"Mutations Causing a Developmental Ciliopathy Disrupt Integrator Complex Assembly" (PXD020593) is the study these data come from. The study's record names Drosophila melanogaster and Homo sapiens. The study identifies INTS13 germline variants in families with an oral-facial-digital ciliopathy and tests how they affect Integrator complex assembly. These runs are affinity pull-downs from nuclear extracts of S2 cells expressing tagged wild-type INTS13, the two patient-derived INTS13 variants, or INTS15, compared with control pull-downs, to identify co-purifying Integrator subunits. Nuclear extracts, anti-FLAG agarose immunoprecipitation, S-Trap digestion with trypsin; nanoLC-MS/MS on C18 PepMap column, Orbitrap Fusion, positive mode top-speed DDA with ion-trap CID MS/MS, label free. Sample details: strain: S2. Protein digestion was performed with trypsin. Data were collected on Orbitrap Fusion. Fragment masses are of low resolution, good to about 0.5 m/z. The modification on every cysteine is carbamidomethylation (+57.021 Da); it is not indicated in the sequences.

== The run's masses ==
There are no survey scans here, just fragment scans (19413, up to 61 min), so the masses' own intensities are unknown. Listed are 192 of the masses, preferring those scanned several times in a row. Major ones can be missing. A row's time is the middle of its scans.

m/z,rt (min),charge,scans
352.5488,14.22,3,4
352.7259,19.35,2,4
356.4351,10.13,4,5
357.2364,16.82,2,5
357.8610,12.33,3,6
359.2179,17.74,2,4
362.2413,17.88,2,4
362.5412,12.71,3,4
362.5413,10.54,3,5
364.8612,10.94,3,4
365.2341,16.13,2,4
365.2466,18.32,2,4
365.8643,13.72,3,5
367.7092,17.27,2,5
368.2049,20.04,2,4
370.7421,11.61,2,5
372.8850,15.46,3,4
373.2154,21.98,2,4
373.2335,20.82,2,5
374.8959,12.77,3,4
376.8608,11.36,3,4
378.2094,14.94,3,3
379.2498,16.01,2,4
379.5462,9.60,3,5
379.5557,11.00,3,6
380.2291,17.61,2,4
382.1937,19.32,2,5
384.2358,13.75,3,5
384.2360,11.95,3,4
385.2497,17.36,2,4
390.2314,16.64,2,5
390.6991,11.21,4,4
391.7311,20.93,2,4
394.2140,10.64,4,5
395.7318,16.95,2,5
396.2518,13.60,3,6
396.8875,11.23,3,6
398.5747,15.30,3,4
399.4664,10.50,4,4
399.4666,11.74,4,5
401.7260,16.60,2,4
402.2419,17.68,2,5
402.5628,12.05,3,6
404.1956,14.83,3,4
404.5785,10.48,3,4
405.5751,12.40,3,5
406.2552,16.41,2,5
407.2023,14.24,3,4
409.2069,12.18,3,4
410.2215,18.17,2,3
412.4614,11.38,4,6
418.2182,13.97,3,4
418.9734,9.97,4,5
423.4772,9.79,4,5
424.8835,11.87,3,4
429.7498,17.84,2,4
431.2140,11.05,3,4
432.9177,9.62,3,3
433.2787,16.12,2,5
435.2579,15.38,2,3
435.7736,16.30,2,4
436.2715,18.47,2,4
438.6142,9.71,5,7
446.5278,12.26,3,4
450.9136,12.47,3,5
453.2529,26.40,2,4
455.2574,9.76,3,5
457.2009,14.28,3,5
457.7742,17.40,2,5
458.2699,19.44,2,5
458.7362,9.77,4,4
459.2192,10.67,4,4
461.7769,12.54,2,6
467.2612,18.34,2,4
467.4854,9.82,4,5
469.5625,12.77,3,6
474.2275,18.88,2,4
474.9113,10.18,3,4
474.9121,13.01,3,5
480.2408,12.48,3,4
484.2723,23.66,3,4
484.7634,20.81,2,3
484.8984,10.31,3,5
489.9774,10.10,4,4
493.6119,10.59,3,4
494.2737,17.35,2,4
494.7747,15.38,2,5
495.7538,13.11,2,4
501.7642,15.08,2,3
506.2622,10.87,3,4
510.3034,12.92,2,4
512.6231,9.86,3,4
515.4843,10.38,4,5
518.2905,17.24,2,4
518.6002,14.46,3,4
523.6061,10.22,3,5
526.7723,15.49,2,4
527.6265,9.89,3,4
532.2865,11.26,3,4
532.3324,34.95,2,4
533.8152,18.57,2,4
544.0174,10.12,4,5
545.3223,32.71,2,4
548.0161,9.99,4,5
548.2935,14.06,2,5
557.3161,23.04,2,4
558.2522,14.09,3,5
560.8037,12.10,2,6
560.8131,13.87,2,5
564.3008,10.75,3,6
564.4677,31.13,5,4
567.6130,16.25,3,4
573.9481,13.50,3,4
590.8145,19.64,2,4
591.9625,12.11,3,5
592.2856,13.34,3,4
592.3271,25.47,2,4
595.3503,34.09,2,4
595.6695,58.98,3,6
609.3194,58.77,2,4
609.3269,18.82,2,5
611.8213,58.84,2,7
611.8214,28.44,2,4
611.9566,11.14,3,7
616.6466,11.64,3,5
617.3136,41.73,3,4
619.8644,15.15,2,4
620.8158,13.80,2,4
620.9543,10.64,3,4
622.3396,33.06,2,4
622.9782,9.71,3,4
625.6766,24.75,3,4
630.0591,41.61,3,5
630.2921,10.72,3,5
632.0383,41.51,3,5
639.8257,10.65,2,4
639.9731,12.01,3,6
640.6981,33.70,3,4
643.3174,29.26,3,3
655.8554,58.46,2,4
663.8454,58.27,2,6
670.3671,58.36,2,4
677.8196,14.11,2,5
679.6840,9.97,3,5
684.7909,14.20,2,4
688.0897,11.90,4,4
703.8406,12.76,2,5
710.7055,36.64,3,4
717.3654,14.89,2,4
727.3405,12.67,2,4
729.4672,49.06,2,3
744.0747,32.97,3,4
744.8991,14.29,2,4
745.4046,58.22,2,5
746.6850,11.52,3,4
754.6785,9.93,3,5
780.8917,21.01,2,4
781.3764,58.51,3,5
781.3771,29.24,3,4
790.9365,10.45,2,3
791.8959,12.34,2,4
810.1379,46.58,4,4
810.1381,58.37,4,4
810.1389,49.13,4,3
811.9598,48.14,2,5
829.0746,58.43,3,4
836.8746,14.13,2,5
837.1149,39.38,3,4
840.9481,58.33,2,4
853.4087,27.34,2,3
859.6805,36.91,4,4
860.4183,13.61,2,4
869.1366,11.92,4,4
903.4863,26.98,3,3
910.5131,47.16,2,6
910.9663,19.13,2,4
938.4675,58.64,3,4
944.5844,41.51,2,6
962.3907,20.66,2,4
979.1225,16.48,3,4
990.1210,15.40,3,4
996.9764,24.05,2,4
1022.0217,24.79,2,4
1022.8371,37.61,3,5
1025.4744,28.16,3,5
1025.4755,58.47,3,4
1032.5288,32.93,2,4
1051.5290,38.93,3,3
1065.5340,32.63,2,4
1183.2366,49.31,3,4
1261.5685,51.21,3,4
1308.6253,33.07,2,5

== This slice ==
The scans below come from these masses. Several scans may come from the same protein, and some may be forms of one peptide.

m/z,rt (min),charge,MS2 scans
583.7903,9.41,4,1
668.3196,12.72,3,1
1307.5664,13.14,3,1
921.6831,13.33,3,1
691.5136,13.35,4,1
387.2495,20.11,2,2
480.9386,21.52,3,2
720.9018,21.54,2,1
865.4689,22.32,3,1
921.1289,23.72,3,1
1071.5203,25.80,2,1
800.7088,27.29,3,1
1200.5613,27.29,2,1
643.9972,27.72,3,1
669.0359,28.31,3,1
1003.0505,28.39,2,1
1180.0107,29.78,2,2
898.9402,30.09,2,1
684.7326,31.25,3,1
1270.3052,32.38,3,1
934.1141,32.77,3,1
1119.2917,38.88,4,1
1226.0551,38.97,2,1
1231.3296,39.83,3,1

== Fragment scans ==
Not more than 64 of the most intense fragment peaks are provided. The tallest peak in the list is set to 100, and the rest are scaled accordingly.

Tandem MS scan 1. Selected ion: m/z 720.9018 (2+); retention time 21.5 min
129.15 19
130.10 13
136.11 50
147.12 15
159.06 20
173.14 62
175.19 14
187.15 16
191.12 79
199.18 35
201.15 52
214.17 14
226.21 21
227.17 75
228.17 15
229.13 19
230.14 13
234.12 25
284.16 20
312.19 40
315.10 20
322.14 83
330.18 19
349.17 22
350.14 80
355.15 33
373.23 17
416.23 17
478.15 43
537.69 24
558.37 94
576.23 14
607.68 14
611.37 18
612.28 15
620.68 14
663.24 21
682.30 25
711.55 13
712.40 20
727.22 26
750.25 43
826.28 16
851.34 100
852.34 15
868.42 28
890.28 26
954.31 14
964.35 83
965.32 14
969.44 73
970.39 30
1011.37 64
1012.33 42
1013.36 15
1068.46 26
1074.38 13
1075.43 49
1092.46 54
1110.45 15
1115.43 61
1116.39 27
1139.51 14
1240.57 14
Ion assignments:
175.19	y1
611.37	y4
682.30	y5
868.42	y7
969.44	y8
1068.46	y9
1139.51	y10
1240.57	y11
201.15	b2
373.23	b4
284.16	b3-H2O
355.15	b4-H2O
173.14	a2
159.06	immonium W
970.39	y8 iso1
Top hit: TVTAVTSVAWHLR, 0.98
From: Uncharacterized protein, isoform B (Dmel\CG10600, B7YZX6)

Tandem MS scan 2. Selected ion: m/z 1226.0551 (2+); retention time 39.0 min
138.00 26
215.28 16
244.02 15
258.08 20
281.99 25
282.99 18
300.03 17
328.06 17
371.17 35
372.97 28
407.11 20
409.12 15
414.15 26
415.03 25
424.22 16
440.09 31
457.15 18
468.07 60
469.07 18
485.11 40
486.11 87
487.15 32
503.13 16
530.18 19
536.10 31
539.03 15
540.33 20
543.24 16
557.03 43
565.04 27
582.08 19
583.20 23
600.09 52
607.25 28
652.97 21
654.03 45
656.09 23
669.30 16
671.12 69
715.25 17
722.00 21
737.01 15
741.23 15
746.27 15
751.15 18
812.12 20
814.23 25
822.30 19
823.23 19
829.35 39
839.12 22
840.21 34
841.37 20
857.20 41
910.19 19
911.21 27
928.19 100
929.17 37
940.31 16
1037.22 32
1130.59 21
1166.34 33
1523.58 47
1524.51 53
Ion assignments:
407.11	y3
536.10	y4
607.25	y5
823.23	y7
1037.22	y9
1166.34	y10
1523.58	y13
414.15	b4
485.11	b5
600.09	b6
671.12	b7
857.20	b8
928.19	b9
258.08	y2-H2O
281.99	b3-NH3
468.07	b5-NH3
582.08	b6-H2O
583.20	b6-NH3
654.03	b7-NH3
839.12	b8-H2O
840.21	b8-NH3
910.19	b9-H2O
911.21	b9-NH3
457.15	a5
469.07	b5-NH3 iso1
841.37	b8-NH3 iso1
929.17	b9 iso1
1524.51	y13 iso1
Top hit: NPSDADAWAPFLETLTDAEMEK, 0.99
From: GH08712p (Snr1, Q24090)

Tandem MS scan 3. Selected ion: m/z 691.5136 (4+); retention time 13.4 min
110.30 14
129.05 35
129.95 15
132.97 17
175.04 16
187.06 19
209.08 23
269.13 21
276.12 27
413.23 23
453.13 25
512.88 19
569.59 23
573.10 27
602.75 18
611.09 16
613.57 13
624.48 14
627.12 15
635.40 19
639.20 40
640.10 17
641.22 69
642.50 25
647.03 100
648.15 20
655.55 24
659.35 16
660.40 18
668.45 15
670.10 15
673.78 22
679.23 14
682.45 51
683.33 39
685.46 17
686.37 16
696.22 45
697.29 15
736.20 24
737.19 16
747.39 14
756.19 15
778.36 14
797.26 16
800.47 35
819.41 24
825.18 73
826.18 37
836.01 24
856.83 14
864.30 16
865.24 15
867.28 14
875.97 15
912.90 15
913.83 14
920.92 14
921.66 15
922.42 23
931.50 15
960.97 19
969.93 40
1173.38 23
Ion assignments:
175.04	y1
276.12	y2
413.23	y3
573.10	y4
736.20	y5
864.30	y6
512.88	y7^2+
836.01	y13^2+
969.93	y16^2+
647.03	y16^3+
453.13	b4
639.20	b5
696.22	b6
825.18	b7
922.42	b8
960.97	y16-H2O^2+
797.26	a7
627.12	b11^2+ or y9^2+
756.19	b14^2+ or y12^2+
640.10	b5 iso1
697.29	b6 iso1
826.18	b7 iso1
Top hit: HGEEWGEPGNCEAGDNCQYCHTR, 0.99
From: RING finger protein unkempt (unk, Q86B79)

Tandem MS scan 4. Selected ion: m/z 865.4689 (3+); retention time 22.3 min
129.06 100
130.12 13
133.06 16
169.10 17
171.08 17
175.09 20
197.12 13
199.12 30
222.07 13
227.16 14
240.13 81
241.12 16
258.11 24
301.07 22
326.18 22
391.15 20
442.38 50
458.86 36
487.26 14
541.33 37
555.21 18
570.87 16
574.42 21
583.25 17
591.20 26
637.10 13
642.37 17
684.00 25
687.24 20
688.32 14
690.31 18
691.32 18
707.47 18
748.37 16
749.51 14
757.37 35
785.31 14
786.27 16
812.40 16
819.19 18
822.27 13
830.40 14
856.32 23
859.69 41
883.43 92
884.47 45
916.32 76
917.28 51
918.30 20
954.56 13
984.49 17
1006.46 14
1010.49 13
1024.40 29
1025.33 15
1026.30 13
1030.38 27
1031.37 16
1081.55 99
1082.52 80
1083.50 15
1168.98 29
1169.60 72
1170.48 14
Ion assignments:
487.26	y4
574.42	y5
687.24	y6
786.27	y7
883.43	y8
442.38	y8^2+
984.49	y9
1081.55	y10
541.33	y10^2+
1006.46	y18^2+
1169.60	y21^2+
258.11	b2
583.25	b5
812.40	b7
642.37	b11^2+
757.37	b13^2+
856.32	b15^2+
954.56	b17^2+
129.06	y1-H2O
240.13	b2-H2O
748.37	b13-H2O^2+
555.21	a5
859.69	prec-H2O^3+
884.47	y8 iso1
1082.52	y10 iso1
Top hit: KEPVETKQEVDTEPTPVLSNLIK, 0.99
From: Uncharacterized protein, isoform B (Dmel\CG10600, B7YZX6)

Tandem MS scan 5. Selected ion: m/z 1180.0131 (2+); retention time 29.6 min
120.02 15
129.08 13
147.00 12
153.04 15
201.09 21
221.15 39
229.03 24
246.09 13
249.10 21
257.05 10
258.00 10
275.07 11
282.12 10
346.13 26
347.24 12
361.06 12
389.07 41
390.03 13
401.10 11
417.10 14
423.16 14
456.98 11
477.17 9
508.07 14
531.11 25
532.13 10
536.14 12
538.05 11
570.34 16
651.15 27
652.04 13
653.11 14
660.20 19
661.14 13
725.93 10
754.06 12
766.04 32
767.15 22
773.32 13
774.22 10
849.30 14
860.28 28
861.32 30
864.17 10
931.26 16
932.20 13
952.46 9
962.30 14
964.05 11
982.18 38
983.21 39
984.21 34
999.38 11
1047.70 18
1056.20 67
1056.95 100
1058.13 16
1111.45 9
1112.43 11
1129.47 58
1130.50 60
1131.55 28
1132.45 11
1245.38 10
Ion assignments:
147.00	y1
275.07	y2
417.10	y4
531.11	y5
660.20	y6
773.32	y7
860.28	y8
931.26	y9
1129.47	y11
1056.20	y19^2+
249.10	b2
477.17	b4
129.08	y1-H2O
257.05	y2-H2O
258.00	y2-NH3
1111.45	y11-H2O
1112.43	y11-NH3
766.04	b6-H2O
221.15	a2
346.13	y3 or b3
120.02	immonium F
532.13	y5 iso1
Top hit: TFPMCFDDTDPTASLENAAQK, 0.99
From: GH08712p (Snr1, Q24090)

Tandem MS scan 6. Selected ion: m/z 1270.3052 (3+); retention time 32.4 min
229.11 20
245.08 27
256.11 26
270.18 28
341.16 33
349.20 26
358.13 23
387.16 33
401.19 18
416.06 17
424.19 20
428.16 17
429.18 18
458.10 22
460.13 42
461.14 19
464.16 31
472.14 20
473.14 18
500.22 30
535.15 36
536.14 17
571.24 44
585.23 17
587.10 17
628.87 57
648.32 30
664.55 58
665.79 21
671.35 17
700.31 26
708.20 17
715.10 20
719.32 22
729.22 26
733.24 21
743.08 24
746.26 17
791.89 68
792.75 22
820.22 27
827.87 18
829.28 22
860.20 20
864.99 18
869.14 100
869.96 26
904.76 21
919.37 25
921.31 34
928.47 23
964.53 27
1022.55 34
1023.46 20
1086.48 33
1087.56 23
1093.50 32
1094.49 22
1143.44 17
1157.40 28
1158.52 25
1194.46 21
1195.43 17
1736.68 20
Ion assignments:
349.20	y3
464.16	y4
535.15	y5
648.32	y6
719.32	y7
921.31	y9
1022.55	y10
1093.50	y11
1194.46	y12
1736.68	y18
869.14	y18^2+
245.08	b2
358.13	b3
429.18	b4
500.22	b5
571.24	b6
700.31	b7
829.28	b8
1086.48	b10
1157.40	b11
628.87	b12^2+
664.55	b13^2+
401.19	a4
536.14	y5 iso1
1023.46	y10 iso1
1087.56	b10 iso1
1094.49	y11 iso1
1158.52	b11 iso1
1195.43	y12 iso1
Top hit: IMLAAAEEEQAVASSVATTAGAPTAATTTATTTALADTTK, 0.99
From: Uncharacterized protein, isoform B (Dmel\CG10600, B7YZX6)

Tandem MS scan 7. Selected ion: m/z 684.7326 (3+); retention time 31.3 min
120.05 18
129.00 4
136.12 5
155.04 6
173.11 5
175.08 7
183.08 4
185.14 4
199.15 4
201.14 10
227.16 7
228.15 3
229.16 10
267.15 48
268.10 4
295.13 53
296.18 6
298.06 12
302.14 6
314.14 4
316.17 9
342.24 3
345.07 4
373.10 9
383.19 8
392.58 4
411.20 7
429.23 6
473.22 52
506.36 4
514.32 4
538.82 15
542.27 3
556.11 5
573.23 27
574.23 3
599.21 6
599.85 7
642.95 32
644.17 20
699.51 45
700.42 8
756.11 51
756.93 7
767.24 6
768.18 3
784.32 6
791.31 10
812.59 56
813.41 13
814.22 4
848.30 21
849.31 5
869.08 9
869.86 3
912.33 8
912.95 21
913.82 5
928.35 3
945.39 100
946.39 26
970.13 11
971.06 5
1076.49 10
Ion assignments:
175.08	y1
573.23	y4
784.32	y7
506.36	y9^2+
642.95	y12^2+
699.51	y13^2+
756.11	y14^2+
812.59	y15^2+
869.08	y16^2+
912.95	y17^2+
970.13	y18^2+
229.16	b2
316.17	b3
429.23	b4
298.06	b3-H2O
411.20	b4-H2O
201.14	a2
574.23	y4 iso1
Top hit: LDSILLLSSVNLPGGELRR, 0.99
From: Exosome complex component RRP4 (Rrp4-RA, M9THE4)

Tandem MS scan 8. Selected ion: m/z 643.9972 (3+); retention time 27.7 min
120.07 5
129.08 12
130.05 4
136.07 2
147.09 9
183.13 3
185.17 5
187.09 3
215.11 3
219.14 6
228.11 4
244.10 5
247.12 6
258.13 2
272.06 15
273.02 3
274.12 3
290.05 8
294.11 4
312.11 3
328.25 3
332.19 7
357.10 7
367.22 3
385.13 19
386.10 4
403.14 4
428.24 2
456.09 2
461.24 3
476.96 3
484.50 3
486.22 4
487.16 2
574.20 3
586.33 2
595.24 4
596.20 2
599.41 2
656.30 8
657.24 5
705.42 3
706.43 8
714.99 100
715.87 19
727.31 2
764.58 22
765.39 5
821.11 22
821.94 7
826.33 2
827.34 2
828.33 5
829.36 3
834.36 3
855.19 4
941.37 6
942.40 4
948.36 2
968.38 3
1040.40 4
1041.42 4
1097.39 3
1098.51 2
Ion assignments:
147.09	y1
332.19	y3
461.24	y4
574.20	y5
834.36	y7
714.99	y12^2+
764.58	y13^2+
821.11	y14^2+
290.05	b2
403.14	b3
599.41	b5
129.08	y1-H2O
258.13	y2-NH3
272.06	b2-H2O
385.13	b3-H2O
386.10	b3-H2O iso1
Top hit: ECLVPIRLDMELEGQK, 0.99
From: GH08712p (Snr1, Q24090)

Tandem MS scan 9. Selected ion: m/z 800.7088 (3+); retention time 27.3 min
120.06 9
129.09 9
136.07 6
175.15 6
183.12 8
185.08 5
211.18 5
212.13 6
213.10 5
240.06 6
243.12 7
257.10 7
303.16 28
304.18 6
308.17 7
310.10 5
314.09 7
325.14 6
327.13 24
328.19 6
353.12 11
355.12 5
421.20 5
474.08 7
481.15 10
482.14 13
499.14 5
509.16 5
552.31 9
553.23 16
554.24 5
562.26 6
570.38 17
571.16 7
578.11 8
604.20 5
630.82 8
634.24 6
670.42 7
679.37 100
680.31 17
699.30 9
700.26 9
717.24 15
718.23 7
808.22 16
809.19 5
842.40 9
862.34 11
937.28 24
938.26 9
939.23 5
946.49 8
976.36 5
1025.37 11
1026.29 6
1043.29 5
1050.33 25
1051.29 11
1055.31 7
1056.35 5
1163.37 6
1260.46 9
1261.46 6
Ion assignments:
175.15	y1
303.16	y2
578.11	y4
808.22	y6
937.28	y7
1050.33	y8
1163.37	y9
1260.46	y10
630.82	y10^2+
679.37	y11^2+
842.40	y14^2+
257.10	b2
129.09	b2^2+
499.14	b4
717.24	b6
1043.29	b9
240.06	b2-NH3
353.12	b3-NH3
481.15	b4-H2O
482.14	b4-NH3
553.23	b5-NH3
699.30	b6-H2O
700.26	b6-NH3
1025.37	b9-H2O
120.06	immonium F
554.24	b5-NH3 iso1
718.23	b6 iso1
809.19	y6 iso1
938.26	y7 iso1
1051.29	y8 iso1
1261.46	y10 iso1
Top hit: QQIEAFPNDPPILEETCDQR, 0.99
From: GH08712p (Snr1, Q24090)

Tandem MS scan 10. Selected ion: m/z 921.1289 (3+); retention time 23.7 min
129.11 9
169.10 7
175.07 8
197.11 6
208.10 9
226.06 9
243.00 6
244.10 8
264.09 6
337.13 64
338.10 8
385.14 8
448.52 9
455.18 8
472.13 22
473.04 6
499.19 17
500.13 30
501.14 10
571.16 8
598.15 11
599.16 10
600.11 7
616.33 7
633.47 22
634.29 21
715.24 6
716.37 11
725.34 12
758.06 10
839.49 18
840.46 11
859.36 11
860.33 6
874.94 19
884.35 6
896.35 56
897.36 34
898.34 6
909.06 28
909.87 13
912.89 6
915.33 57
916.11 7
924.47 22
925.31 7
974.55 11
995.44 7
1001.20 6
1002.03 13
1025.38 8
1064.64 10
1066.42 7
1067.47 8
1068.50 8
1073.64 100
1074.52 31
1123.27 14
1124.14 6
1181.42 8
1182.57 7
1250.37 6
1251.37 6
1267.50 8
Ion assignments:
175.07	y1
896.35	y8
995.44	y9
1066.42	y10
1181.42	y11
909.06	y17^2+
974.55	y18^2+
1073.64	y20^2+
226.06	b2
616.33	b5
385.14	y3-NH3
1064.64	y20-H2O^2+
208.10	b2-H2O
337.13	b3-NH3
500.13	b4-NH3
725.34	b13-H2O^2+
839.49	b15-H2O^2+
874.94	b16-H2O^2+
924.47	b17-H2O^2+
499.19	y4 or b4-H2O
716.37	y13^2+ or y20^3+
1025.38	y19^2+ or b9-NH3
1123.27	y21^2+ or b21-H2O^2+
915.33	prec-H2O^3+
501.14	b4-NH3 iso1
897.36	y8 iso1
1182.57	y11 iso1
Top hit: QPQYVPTMPNSSHLDAVPQATPINR, 0.99
From: GH08712p (Snr1, Q24090)

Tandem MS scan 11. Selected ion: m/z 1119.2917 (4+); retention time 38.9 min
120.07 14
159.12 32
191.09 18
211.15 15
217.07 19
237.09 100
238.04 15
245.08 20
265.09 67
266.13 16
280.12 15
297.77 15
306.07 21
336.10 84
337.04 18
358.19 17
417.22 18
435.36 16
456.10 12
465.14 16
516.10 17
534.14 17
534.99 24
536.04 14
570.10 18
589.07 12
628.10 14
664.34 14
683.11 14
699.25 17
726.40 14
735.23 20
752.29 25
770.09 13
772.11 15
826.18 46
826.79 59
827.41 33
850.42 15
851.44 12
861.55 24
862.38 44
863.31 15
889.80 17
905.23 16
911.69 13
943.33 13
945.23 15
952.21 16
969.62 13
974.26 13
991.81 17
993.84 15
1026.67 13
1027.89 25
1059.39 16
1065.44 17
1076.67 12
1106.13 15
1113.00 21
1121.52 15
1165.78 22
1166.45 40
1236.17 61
Ion assignments:
664.34	y5
735.23	y6
850.42	y7
826.79	y14^2+
862.38	y15^2+
993.84	y26^3+
1065.44	y28^3+
265.09	b2
336.10	b3
570.10	b5
699.25	b6
770.09	b7
465.14	b4-H2O
752.29	b7-H2O
237.09	a2
1165.78	y31^3+ or y10
120.07	immonium F
159.12	immonium W
Top hit: TYAFSEAPLSTIDVPFRNPSDADAWAPFLETLTDAEMEKK, 0.90
From: GH08712p (Snr1, Q24090)

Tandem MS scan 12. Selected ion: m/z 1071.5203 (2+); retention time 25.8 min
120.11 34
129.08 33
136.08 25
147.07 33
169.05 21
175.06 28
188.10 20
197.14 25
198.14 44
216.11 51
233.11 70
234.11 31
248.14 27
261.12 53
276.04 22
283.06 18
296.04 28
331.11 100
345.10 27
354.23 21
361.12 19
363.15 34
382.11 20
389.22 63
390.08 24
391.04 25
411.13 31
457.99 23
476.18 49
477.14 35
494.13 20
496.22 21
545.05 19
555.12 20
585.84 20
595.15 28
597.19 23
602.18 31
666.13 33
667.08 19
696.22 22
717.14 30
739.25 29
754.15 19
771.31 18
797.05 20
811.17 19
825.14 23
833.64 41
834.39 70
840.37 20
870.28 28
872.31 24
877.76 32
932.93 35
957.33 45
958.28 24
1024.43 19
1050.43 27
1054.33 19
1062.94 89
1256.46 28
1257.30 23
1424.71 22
Ion assignments:
147.07	y1
248.14	y2
363.15	y3
494.13	y4
595.15	y5
696.22	y6
870.28	y8
957.33	y9
1256.46	y12
834.39	y16^2+
877.76	y17^2+
261.12	b2
389.22	b3
476.18	b4
771.31	b7
129.08	y1-H2O
345.10	y3-H2O
233.11	a2
361.12	a3
1062.94	prec-H2O^2+
120.11	immonium F
958.28	y9 iso1
1257.30	y12 iso1
Top hit: LFQSPVVDGELSSSTTMDTK, 0.99
From: YEATS domain-containing protein 4 (Gas41, Q9VM63)

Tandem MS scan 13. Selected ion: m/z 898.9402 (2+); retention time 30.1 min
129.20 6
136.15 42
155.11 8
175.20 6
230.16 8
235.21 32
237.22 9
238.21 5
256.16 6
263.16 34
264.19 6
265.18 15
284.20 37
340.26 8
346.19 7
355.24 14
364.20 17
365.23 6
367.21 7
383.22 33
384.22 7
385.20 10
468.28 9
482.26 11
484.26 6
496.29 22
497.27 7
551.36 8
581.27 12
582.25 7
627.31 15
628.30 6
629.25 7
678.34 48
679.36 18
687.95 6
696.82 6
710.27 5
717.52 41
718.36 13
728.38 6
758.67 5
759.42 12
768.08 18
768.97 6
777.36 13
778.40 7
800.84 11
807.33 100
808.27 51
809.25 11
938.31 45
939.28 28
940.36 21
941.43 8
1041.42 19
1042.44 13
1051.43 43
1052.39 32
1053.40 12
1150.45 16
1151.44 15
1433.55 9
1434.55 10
Ion assignments:
175.20	y1
581.27	y5
710.27	y6
807.33	y7
938.31	y8
1051.43	y9
1150.45	y10
1433.55	y13
717.52	y13^2+
768.08	y14^2+
263.16	b2
364.20	b3
346.19	b3-H2O
629.25	b6-H2O
728.38	b7-H2O
235.21	a2
136.15	immonium Y
808.27	y7 iso1
939.28	y8 iso1
1052.39	y9 iso1
1434.55	y13 iso1
Top hit: VYTPGEVLMPEAGFMR, 0.99
From: Exosome complex component RRP4 (Rrp4-RA, M9THE4)

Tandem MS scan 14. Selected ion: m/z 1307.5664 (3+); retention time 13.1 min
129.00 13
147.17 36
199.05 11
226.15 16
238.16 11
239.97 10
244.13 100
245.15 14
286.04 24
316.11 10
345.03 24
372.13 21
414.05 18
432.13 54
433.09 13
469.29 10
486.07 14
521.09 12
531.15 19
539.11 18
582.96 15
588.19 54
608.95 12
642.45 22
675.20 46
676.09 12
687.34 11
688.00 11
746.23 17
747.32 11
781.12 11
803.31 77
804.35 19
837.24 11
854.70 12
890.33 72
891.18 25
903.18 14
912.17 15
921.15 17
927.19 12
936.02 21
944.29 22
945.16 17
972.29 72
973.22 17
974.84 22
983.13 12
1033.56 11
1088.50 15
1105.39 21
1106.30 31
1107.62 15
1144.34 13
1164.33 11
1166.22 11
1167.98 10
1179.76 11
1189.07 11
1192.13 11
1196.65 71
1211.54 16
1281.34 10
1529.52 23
Ion assignments:
147.17	y1
244.13	y2
345.03	y3
432.13	y4
531.15	y5
588.19	y6
675.20	y7
746.23	y8
803.31	y9
890.33	y10
1105.39	y12
1196.65	y24^2+
972.29	b9
1211.54	b12
1529.52	b16
1164.33	b23^2+
129.00	y1-H2O
414.05	y4-H2O
1088.50	y12-NH3
1033.56	b21-H2O^2+
944.29	a9
433.09	y4 iso1
676.09	y7 iso1
804.35	y9 iso1
891.18	y10 iso1
973.22	b9 iso1
Top hit: SSESSIDEHPAAGSSSPSQNQENNSNSSSQSGASGVSTPK, 0.90
From: Uncharacterized protein, isoform B (Dmel\CG10600, B7YZX6)

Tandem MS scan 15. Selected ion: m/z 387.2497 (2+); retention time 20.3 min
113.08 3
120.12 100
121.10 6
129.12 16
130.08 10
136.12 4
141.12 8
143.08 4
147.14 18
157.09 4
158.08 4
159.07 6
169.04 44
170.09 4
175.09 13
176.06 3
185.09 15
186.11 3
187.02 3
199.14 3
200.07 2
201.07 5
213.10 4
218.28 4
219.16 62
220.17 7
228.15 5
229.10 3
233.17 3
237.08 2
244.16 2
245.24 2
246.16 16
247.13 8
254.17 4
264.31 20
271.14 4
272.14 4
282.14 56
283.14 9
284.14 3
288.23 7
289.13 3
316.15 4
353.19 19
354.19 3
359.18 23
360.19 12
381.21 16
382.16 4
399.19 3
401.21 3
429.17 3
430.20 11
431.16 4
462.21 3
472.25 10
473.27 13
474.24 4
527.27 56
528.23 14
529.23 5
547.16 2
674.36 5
Ion assignments:
147.14	y1
246.16	y2
359.18	y3
430.20	y4
527.27	y5
264.31	y5^2+
674.36	y6
129.12	y1-H2O
219.16	a2
316.15	a3
120.12	immonium F
431.16	y4 iso1
Top hit: VFPALVK, 0.99
From: Exosome complex component RRP4 (Rrp4-RA, M9THE4)

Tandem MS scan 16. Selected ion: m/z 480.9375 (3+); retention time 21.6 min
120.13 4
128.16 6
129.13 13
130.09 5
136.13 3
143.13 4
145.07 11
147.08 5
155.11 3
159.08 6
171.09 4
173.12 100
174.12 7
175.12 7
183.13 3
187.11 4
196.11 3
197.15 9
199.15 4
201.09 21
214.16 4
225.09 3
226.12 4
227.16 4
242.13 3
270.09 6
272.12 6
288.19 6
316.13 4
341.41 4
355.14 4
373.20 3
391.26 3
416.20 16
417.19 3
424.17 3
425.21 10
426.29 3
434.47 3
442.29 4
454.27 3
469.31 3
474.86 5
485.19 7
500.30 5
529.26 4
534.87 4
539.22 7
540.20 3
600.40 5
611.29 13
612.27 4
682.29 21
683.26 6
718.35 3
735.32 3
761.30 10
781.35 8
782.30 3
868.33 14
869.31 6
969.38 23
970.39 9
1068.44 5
Same neutral mass as scan 1, at another charge and at about the same time. The peaks in common include scan 1's b2, b4, y1, y4, y5, y7 and y8.
Ion assignments:
175.12	y1
288.19	y2
145.07	y2^2+
425.21	y3
611.29	y4
682.29	y5
781.35	y6
391.26	y6^2+
868.33	y7
969.38	y8
485.19	y8^2+
534.87	y9^2+
201.09	b2
373.20	b4
416.20	b9^2+
183.13	b2-H2O
355.14	b4-H2O
454.27	b5-H2O
173.12	a2
159.08	immonium W
426.29	y3 iso1
612.27	y4 iso1
683.26	y5 iso1
782.30	y6 iso1
869.31	y7 iso1
970.39	y8 iso1
Top hit: TVTAVTSVAWHLR, 0.99
From: Uncharacterized protein, isoform B (Dmel\CG10600, B7YZX6)

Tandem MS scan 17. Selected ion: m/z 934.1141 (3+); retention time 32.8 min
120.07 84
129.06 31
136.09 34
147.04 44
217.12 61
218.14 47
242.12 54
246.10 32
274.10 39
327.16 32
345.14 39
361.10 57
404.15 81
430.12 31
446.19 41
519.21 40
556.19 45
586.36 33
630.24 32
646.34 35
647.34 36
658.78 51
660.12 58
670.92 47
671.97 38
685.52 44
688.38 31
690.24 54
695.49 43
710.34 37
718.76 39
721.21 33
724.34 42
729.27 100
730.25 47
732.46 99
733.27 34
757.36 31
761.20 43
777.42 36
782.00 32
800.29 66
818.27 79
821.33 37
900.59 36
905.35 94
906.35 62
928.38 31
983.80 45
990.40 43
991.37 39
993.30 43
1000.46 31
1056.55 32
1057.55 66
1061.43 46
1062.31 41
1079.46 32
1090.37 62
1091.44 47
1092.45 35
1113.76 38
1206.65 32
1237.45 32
Ion assignments: -
Top hit: no confident match

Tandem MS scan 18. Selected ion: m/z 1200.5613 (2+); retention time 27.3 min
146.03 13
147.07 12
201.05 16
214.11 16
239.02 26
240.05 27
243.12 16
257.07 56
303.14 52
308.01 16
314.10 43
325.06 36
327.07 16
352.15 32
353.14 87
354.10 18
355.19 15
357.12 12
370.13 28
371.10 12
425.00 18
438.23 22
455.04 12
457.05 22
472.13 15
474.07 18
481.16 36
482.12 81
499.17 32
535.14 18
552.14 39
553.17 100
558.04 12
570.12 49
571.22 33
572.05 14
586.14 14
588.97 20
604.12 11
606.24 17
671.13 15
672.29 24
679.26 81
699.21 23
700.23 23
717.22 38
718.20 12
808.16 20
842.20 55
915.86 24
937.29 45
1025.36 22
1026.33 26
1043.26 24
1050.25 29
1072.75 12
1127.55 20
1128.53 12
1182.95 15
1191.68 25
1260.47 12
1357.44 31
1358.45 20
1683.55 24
Same neutral mass as scan 9, in a different charge state and at about the same time. Shared peaks include that scan's b6, b9, y2, y6, y7, y8, y10 and y14^2+.
Ion assignments:
303.14	y2
679.26	y5
808.16	y6
937.29	y7
1050.25	y8
1260.47	y10
1357.44	y11
1683.55	y14
842.20	y14^2+
915.86	y15^2+
1072.75	y18^2+
257.07	b2
370.13	b3
499.17	b4
570.12	b5
717.22	b6
1043.26	b9
1127.55	y19-H2O^2+
239.02	b2-H2O
240.05	b2-NH3
352.15	b3-H2O
353.14	b3-NH3
481.16	b4-H2O
482.12	b4-NH3
552.14	b5-H2O
553.17	b5-NH3
699.21	b6-H2O
700.23	b6-NH3
1025.36	b9-H2O
1026.33	b9-NH3
1191.68	prec-H2O^2+
354.10	b3-NH3 iso1
718.20	b6 iso1
1358.45	y11 iso1
Top hit: QQIEAFPNDPPILEETCDQR, 0.99
From: GH08712p (Snr1, Q24090)

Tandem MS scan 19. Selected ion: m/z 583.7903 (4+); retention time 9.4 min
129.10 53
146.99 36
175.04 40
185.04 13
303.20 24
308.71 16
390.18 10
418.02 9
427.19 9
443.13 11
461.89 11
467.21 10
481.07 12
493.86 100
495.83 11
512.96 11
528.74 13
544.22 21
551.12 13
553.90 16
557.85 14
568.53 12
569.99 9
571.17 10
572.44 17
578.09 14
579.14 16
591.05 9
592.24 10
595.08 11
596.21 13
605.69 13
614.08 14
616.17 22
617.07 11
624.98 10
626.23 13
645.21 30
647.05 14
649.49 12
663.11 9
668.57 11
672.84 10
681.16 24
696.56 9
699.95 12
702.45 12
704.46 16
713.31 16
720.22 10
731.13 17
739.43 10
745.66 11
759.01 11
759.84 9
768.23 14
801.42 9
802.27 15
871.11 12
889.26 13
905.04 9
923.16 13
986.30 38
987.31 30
Ion assignments:
303.20	y2
418.02	y3
616.17	y5
802.27	y7
889.26	y8
986.30	y9
493.86	y9^2+
645.21	y12^2+
681.16	y13^2+
923.16	y19^2+
713.31	b8
146.99	a2
175.04	y1 or b2
720.22	y22^3+ or b23^3+
617.07	y5 iso1
987.31	y9 iso1
Top hit: SSNAKPGATGTATTTPSGEPTDKR, 0.99
From: RT11968p1 (NK7.1-RA, F9W347)

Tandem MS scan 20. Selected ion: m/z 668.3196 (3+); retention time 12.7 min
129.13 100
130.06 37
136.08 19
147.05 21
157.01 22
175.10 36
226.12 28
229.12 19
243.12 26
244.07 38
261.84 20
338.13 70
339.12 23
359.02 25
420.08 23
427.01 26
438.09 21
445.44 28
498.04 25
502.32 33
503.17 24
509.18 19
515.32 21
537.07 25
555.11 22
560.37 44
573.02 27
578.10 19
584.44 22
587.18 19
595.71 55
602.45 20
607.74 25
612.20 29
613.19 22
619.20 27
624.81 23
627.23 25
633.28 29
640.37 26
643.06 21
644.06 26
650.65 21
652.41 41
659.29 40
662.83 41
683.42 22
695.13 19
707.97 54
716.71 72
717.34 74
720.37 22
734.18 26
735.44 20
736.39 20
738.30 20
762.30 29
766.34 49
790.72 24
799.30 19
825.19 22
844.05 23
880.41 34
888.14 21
Ion assignments:
175.10	y1
633.28	y6
762.30	y7
560.37	y11^2+
595.71	y12^2+
652.41	y13^2+
717.34	y14^2+
766.34	y15^2+
880.41	y17^2+
244.07	b3
Top hit: GGENNVELAN[Deamidated]GGKESTGNVR, 0.85
From: Uncharacterized protein, isoform B (Dmel\CG10600, B7YZX6)

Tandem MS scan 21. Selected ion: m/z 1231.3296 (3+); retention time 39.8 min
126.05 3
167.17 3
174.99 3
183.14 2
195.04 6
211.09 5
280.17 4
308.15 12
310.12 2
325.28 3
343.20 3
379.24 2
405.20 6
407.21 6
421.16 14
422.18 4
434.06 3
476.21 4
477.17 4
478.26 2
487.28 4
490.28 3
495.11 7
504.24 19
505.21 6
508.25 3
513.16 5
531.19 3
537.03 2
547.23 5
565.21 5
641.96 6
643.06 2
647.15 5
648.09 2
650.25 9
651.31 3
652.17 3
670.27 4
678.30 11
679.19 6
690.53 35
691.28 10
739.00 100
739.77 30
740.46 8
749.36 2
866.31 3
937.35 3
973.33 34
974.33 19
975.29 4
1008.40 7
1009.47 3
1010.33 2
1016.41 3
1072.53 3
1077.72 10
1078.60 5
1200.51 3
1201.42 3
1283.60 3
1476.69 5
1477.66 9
Ion assignments:
174.99	y1
973.33	y8
487.28	y8^2+
1072.53	y9
537.03	y9^2+
641.96	y11^2+
690.53	y12^2+
1476.69	y13
739.00	y13^2+
1077.72	y20^2+
531.19	b6
1200.51	b12
513.16	b6-H2O
974.33	y8 iso1
1201.42	b12 iso1
Top hit: STPSSAPPTCTLPVAAPPILSGLPPPLVPQTPFIDR, 0.90
From: Uncharacterized protein, isoform B (Dmel\CG10600, B7YZX6)

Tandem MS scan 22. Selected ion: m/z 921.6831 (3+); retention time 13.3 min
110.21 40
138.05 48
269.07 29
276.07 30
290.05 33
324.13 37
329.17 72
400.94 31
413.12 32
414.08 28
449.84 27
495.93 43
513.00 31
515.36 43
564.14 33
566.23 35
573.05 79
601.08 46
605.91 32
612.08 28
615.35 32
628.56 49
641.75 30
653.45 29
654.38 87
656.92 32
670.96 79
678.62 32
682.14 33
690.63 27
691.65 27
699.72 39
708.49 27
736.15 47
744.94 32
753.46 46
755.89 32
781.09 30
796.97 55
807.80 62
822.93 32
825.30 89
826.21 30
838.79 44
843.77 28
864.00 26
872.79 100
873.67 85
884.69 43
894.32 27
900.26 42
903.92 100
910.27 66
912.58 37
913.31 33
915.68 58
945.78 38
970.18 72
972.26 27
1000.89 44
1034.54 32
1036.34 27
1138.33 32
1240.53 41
Same neutral mass as scan 3, in a different charge state and at about the same time. The peaks in common include that scan's b7, y2, y3, y4, y5 and y16^2+.
Ion assignments:
276.07	y2
413.12	y3
573.05	y4
736.15	y5
1138.33	y8
970.18	y16^2+
1034.54	y17^2+
324.13	b3
825.30	b7
894.32	a8
755.89	y12^2+ or b14^2+
864.00	y6 or b22^3+
915.68	prec-H2O^3+
826.21	b7 iso1
Top hit: HGEEWGEPGNCEAGDNCQYCHTR, 0.99
From: RING finger protein unkempt (unk, Q86B79)

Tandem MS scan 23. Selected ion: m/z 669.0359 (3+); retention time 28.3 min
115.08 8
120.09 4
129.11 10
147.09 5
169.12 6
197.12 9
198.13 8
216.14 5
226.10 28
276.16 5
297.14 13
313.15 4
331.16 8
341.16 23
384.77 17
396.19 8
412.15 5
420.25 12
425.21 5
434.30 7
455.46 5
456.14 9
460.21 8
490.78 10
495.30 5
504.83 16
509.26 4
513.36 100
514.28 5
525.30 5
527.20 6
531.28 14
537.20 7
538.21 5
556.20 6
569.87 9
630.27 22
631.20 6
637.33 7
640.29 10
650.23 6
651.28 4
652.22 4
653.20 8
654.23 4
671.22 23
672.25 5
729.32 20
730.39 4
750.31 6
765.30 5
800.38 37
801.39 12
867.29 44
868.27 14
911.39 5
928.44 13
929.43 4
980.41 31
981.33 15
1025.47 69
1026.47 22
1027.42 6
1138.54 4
Ion assignments:
147.09	y1
276.16	y2
460.21	y4
531.28	y5
630.27	y6
729.32	y7
800.38	y8
928.44	y9
1025.47	y10
513.36	y10^2+
1138.54	y11
569.87	y11^2+
640.29	y19^3+
216.14	b2
331.16	b3
556.20	b6
671.22	b7
384.77	b8^2+
867.29	b9
434.30	b9^2+
980.41	b10
490.78	b10^2+
911.39	y9-NH3
653.20	b7-H2O
750.31	b8-H2O
631.20	y6 iso1
672.25	b7 iso1
730.39	y7 iso1
801.39	y8 iso1
868.27	b9 iso1
929.43	y9 iso1
981.33	b10 iso1
1026.47	y10 iso1
Top hit: SKDPGADPVLPQAVVAALEK, 0.99
From: Uncharacterized protein, isoform B (Dmel\CG10600, B7YZX6)

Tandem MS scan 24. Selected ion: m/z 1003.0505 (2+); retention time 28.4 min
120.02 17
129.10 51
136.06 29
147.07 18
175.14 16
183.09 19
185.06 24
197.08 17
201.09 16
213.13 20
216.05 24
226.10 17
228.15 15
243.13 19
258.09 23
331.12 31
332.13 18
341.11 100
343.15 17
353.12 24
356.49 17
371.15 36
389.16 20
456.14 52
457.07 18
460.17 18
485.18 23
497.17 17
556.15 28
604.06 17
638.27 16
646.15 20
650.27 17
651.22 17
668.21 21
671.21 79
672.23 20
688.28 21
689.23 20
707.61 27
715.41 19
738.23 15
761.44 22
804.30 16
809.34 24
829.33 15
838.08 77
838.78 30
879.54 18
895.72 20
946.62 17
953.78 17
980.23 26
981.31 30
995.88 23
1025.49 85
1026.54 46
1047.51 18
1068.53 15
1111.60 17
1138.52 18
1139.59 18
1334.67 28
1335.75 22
Same neutral mass as scan 23, at another charge and at about the same time. The peaks in common include that scan's b2, b3, b6, b7, y1, y4, y10 and y11.
Ion assignments:
147.07	y1
389.16	y3
460.17	y4
1025.49	y10
1138.52	y11
1334.67	y13
838.08	y17^2+
216.05	b2
331.12	b3
485.18	b5
556.15	b6
671.21	b7
688.28	b14^2+
129.10	y1-H2O
258.09	y2-H2O
371.15	y3-H2O
672.23	b7 iso1
1026.54	y10 iso1
1335.75	y13 iso1
Top hit: SKDPGADPVLPQAVVAALEK, 0.99
From: Uncharacterized protein, isoform B (Dmel\CG10600, B7YZX6)

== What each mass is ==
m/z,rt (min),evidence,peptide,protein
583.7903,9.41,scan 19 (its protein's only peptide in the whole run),SSNAKPGATGTATTTPSGEPTDKR,NK7.1-RA (rests on one peptide)
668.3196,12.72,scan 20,GGENNVELAN[Deamidated]GGKESTGNVR,"Uncharacterized protein, isoform B (B7YZX6)"
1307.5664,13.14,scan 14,SSESSIDEHPAAGSSSPSQNQENNSNSSSQSGASGVSTPK,"Uncharacterized protein, isoform B (B7YZX6)"
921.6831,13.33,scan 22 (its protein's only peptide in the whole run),HGEEWGEPGNCEAGDNCQYCHTR,unk (rests on one peptide)
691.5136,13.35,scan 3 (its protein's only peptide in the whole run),HGEEWGEPGNCEAGDNCQYCHTR,unk (rests on one peptide)
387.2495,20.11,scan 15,VFPALVK,Rrp4-RA
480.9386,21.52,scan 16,TVTAVTSVAWHLR,"Uncharacterized protein, isoform B (B7YZX6)"
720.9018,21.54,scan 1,TVTAVTSVAWHLR,"Uncharacterized protein, isoform B (B7YZX6)"
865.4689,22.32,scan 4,KEPVETKQEVDTEPTPVLSNLIK,"Uncharacterized protein, isoform B (B7YZX6)"
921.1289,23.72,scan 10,QPQYVPTMPNSSHLDAVPQATPINR,Snr1
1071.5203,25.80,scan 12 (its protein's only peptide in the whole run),LFQSPVVDGELSSSTTMDTK,Gas41 (rests on one peptide)
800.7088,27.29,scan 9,QQIEAFPNDPPILEETCDQR,Snr1
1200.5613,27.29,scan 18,QQIEAFPNDPPILEETCDQR,Snr1
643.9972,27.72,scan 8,ECLVPIRLDMELEGQK,Snr1
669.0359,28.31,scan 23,SKDPGADPVLPQAVVAALEK,"Uncharacterized protein, isoform B (B7YZX6)"
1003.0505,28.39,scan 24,SKDPGADPVLPQAVVAALEK,"Uncharacterized protein, isoform B (B7YZX6)"
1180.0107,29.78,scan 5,TFPMCFDDTDPTASLENAAQK,Snr1
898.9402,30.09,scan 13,VYTPGEVLMPEAGFMR,Rrp4-RA
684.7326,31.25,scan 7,LDSILLLSSVNLPGGELRR,Rrp4-RA
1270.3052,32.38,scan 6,IMLAAAEEEQAVASSVATTAGAPTAATTTATTTALADTTK,"Uncharacterized protein, isoform B (B7YZX6)"
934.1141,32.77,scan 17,unknown,-
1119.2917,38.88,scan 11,TYAFSEAPLSTIDVPFRNPSDADAWAPFLETLTDAEMEKK,Snr1
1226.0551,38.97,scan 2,NPSDADAWAPFLETLTDAEMEK,Snr1
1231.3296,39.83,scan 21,STPSSAPPTCTLPVAAPPILSGLPPPLVPQTPFIDR,"Uncharacterized protein, isoform B (B7YZX6)"

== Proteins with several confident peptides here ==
- Scans 1, 4, 6, 14, 16, 20, 21, 23 and 24: 7 peptides of Uncharacterized protein, isoform B (Dmel\CG10600, B7YZX6). These scans cover residues 6-25, 122-161, 326-345, 355-377, 869-881, 950-989 and 1097-1132 of its 1406 residues.
- Scans 2, 5, 8, 9, 10, 11 and 18: 6 peptides of GH08712p (Snr1, Q24090). These scans cover residues 113-137, 147-183, 227-246 and 310-349 of its 370 residues.
- Scans 7, 13 and 15: 3 peptides of Exosome complex component RRP4 (Rrp4-RA, M9THE4). These scans cover residues 50-65, 128-146 and 198-204 of its 319 residues.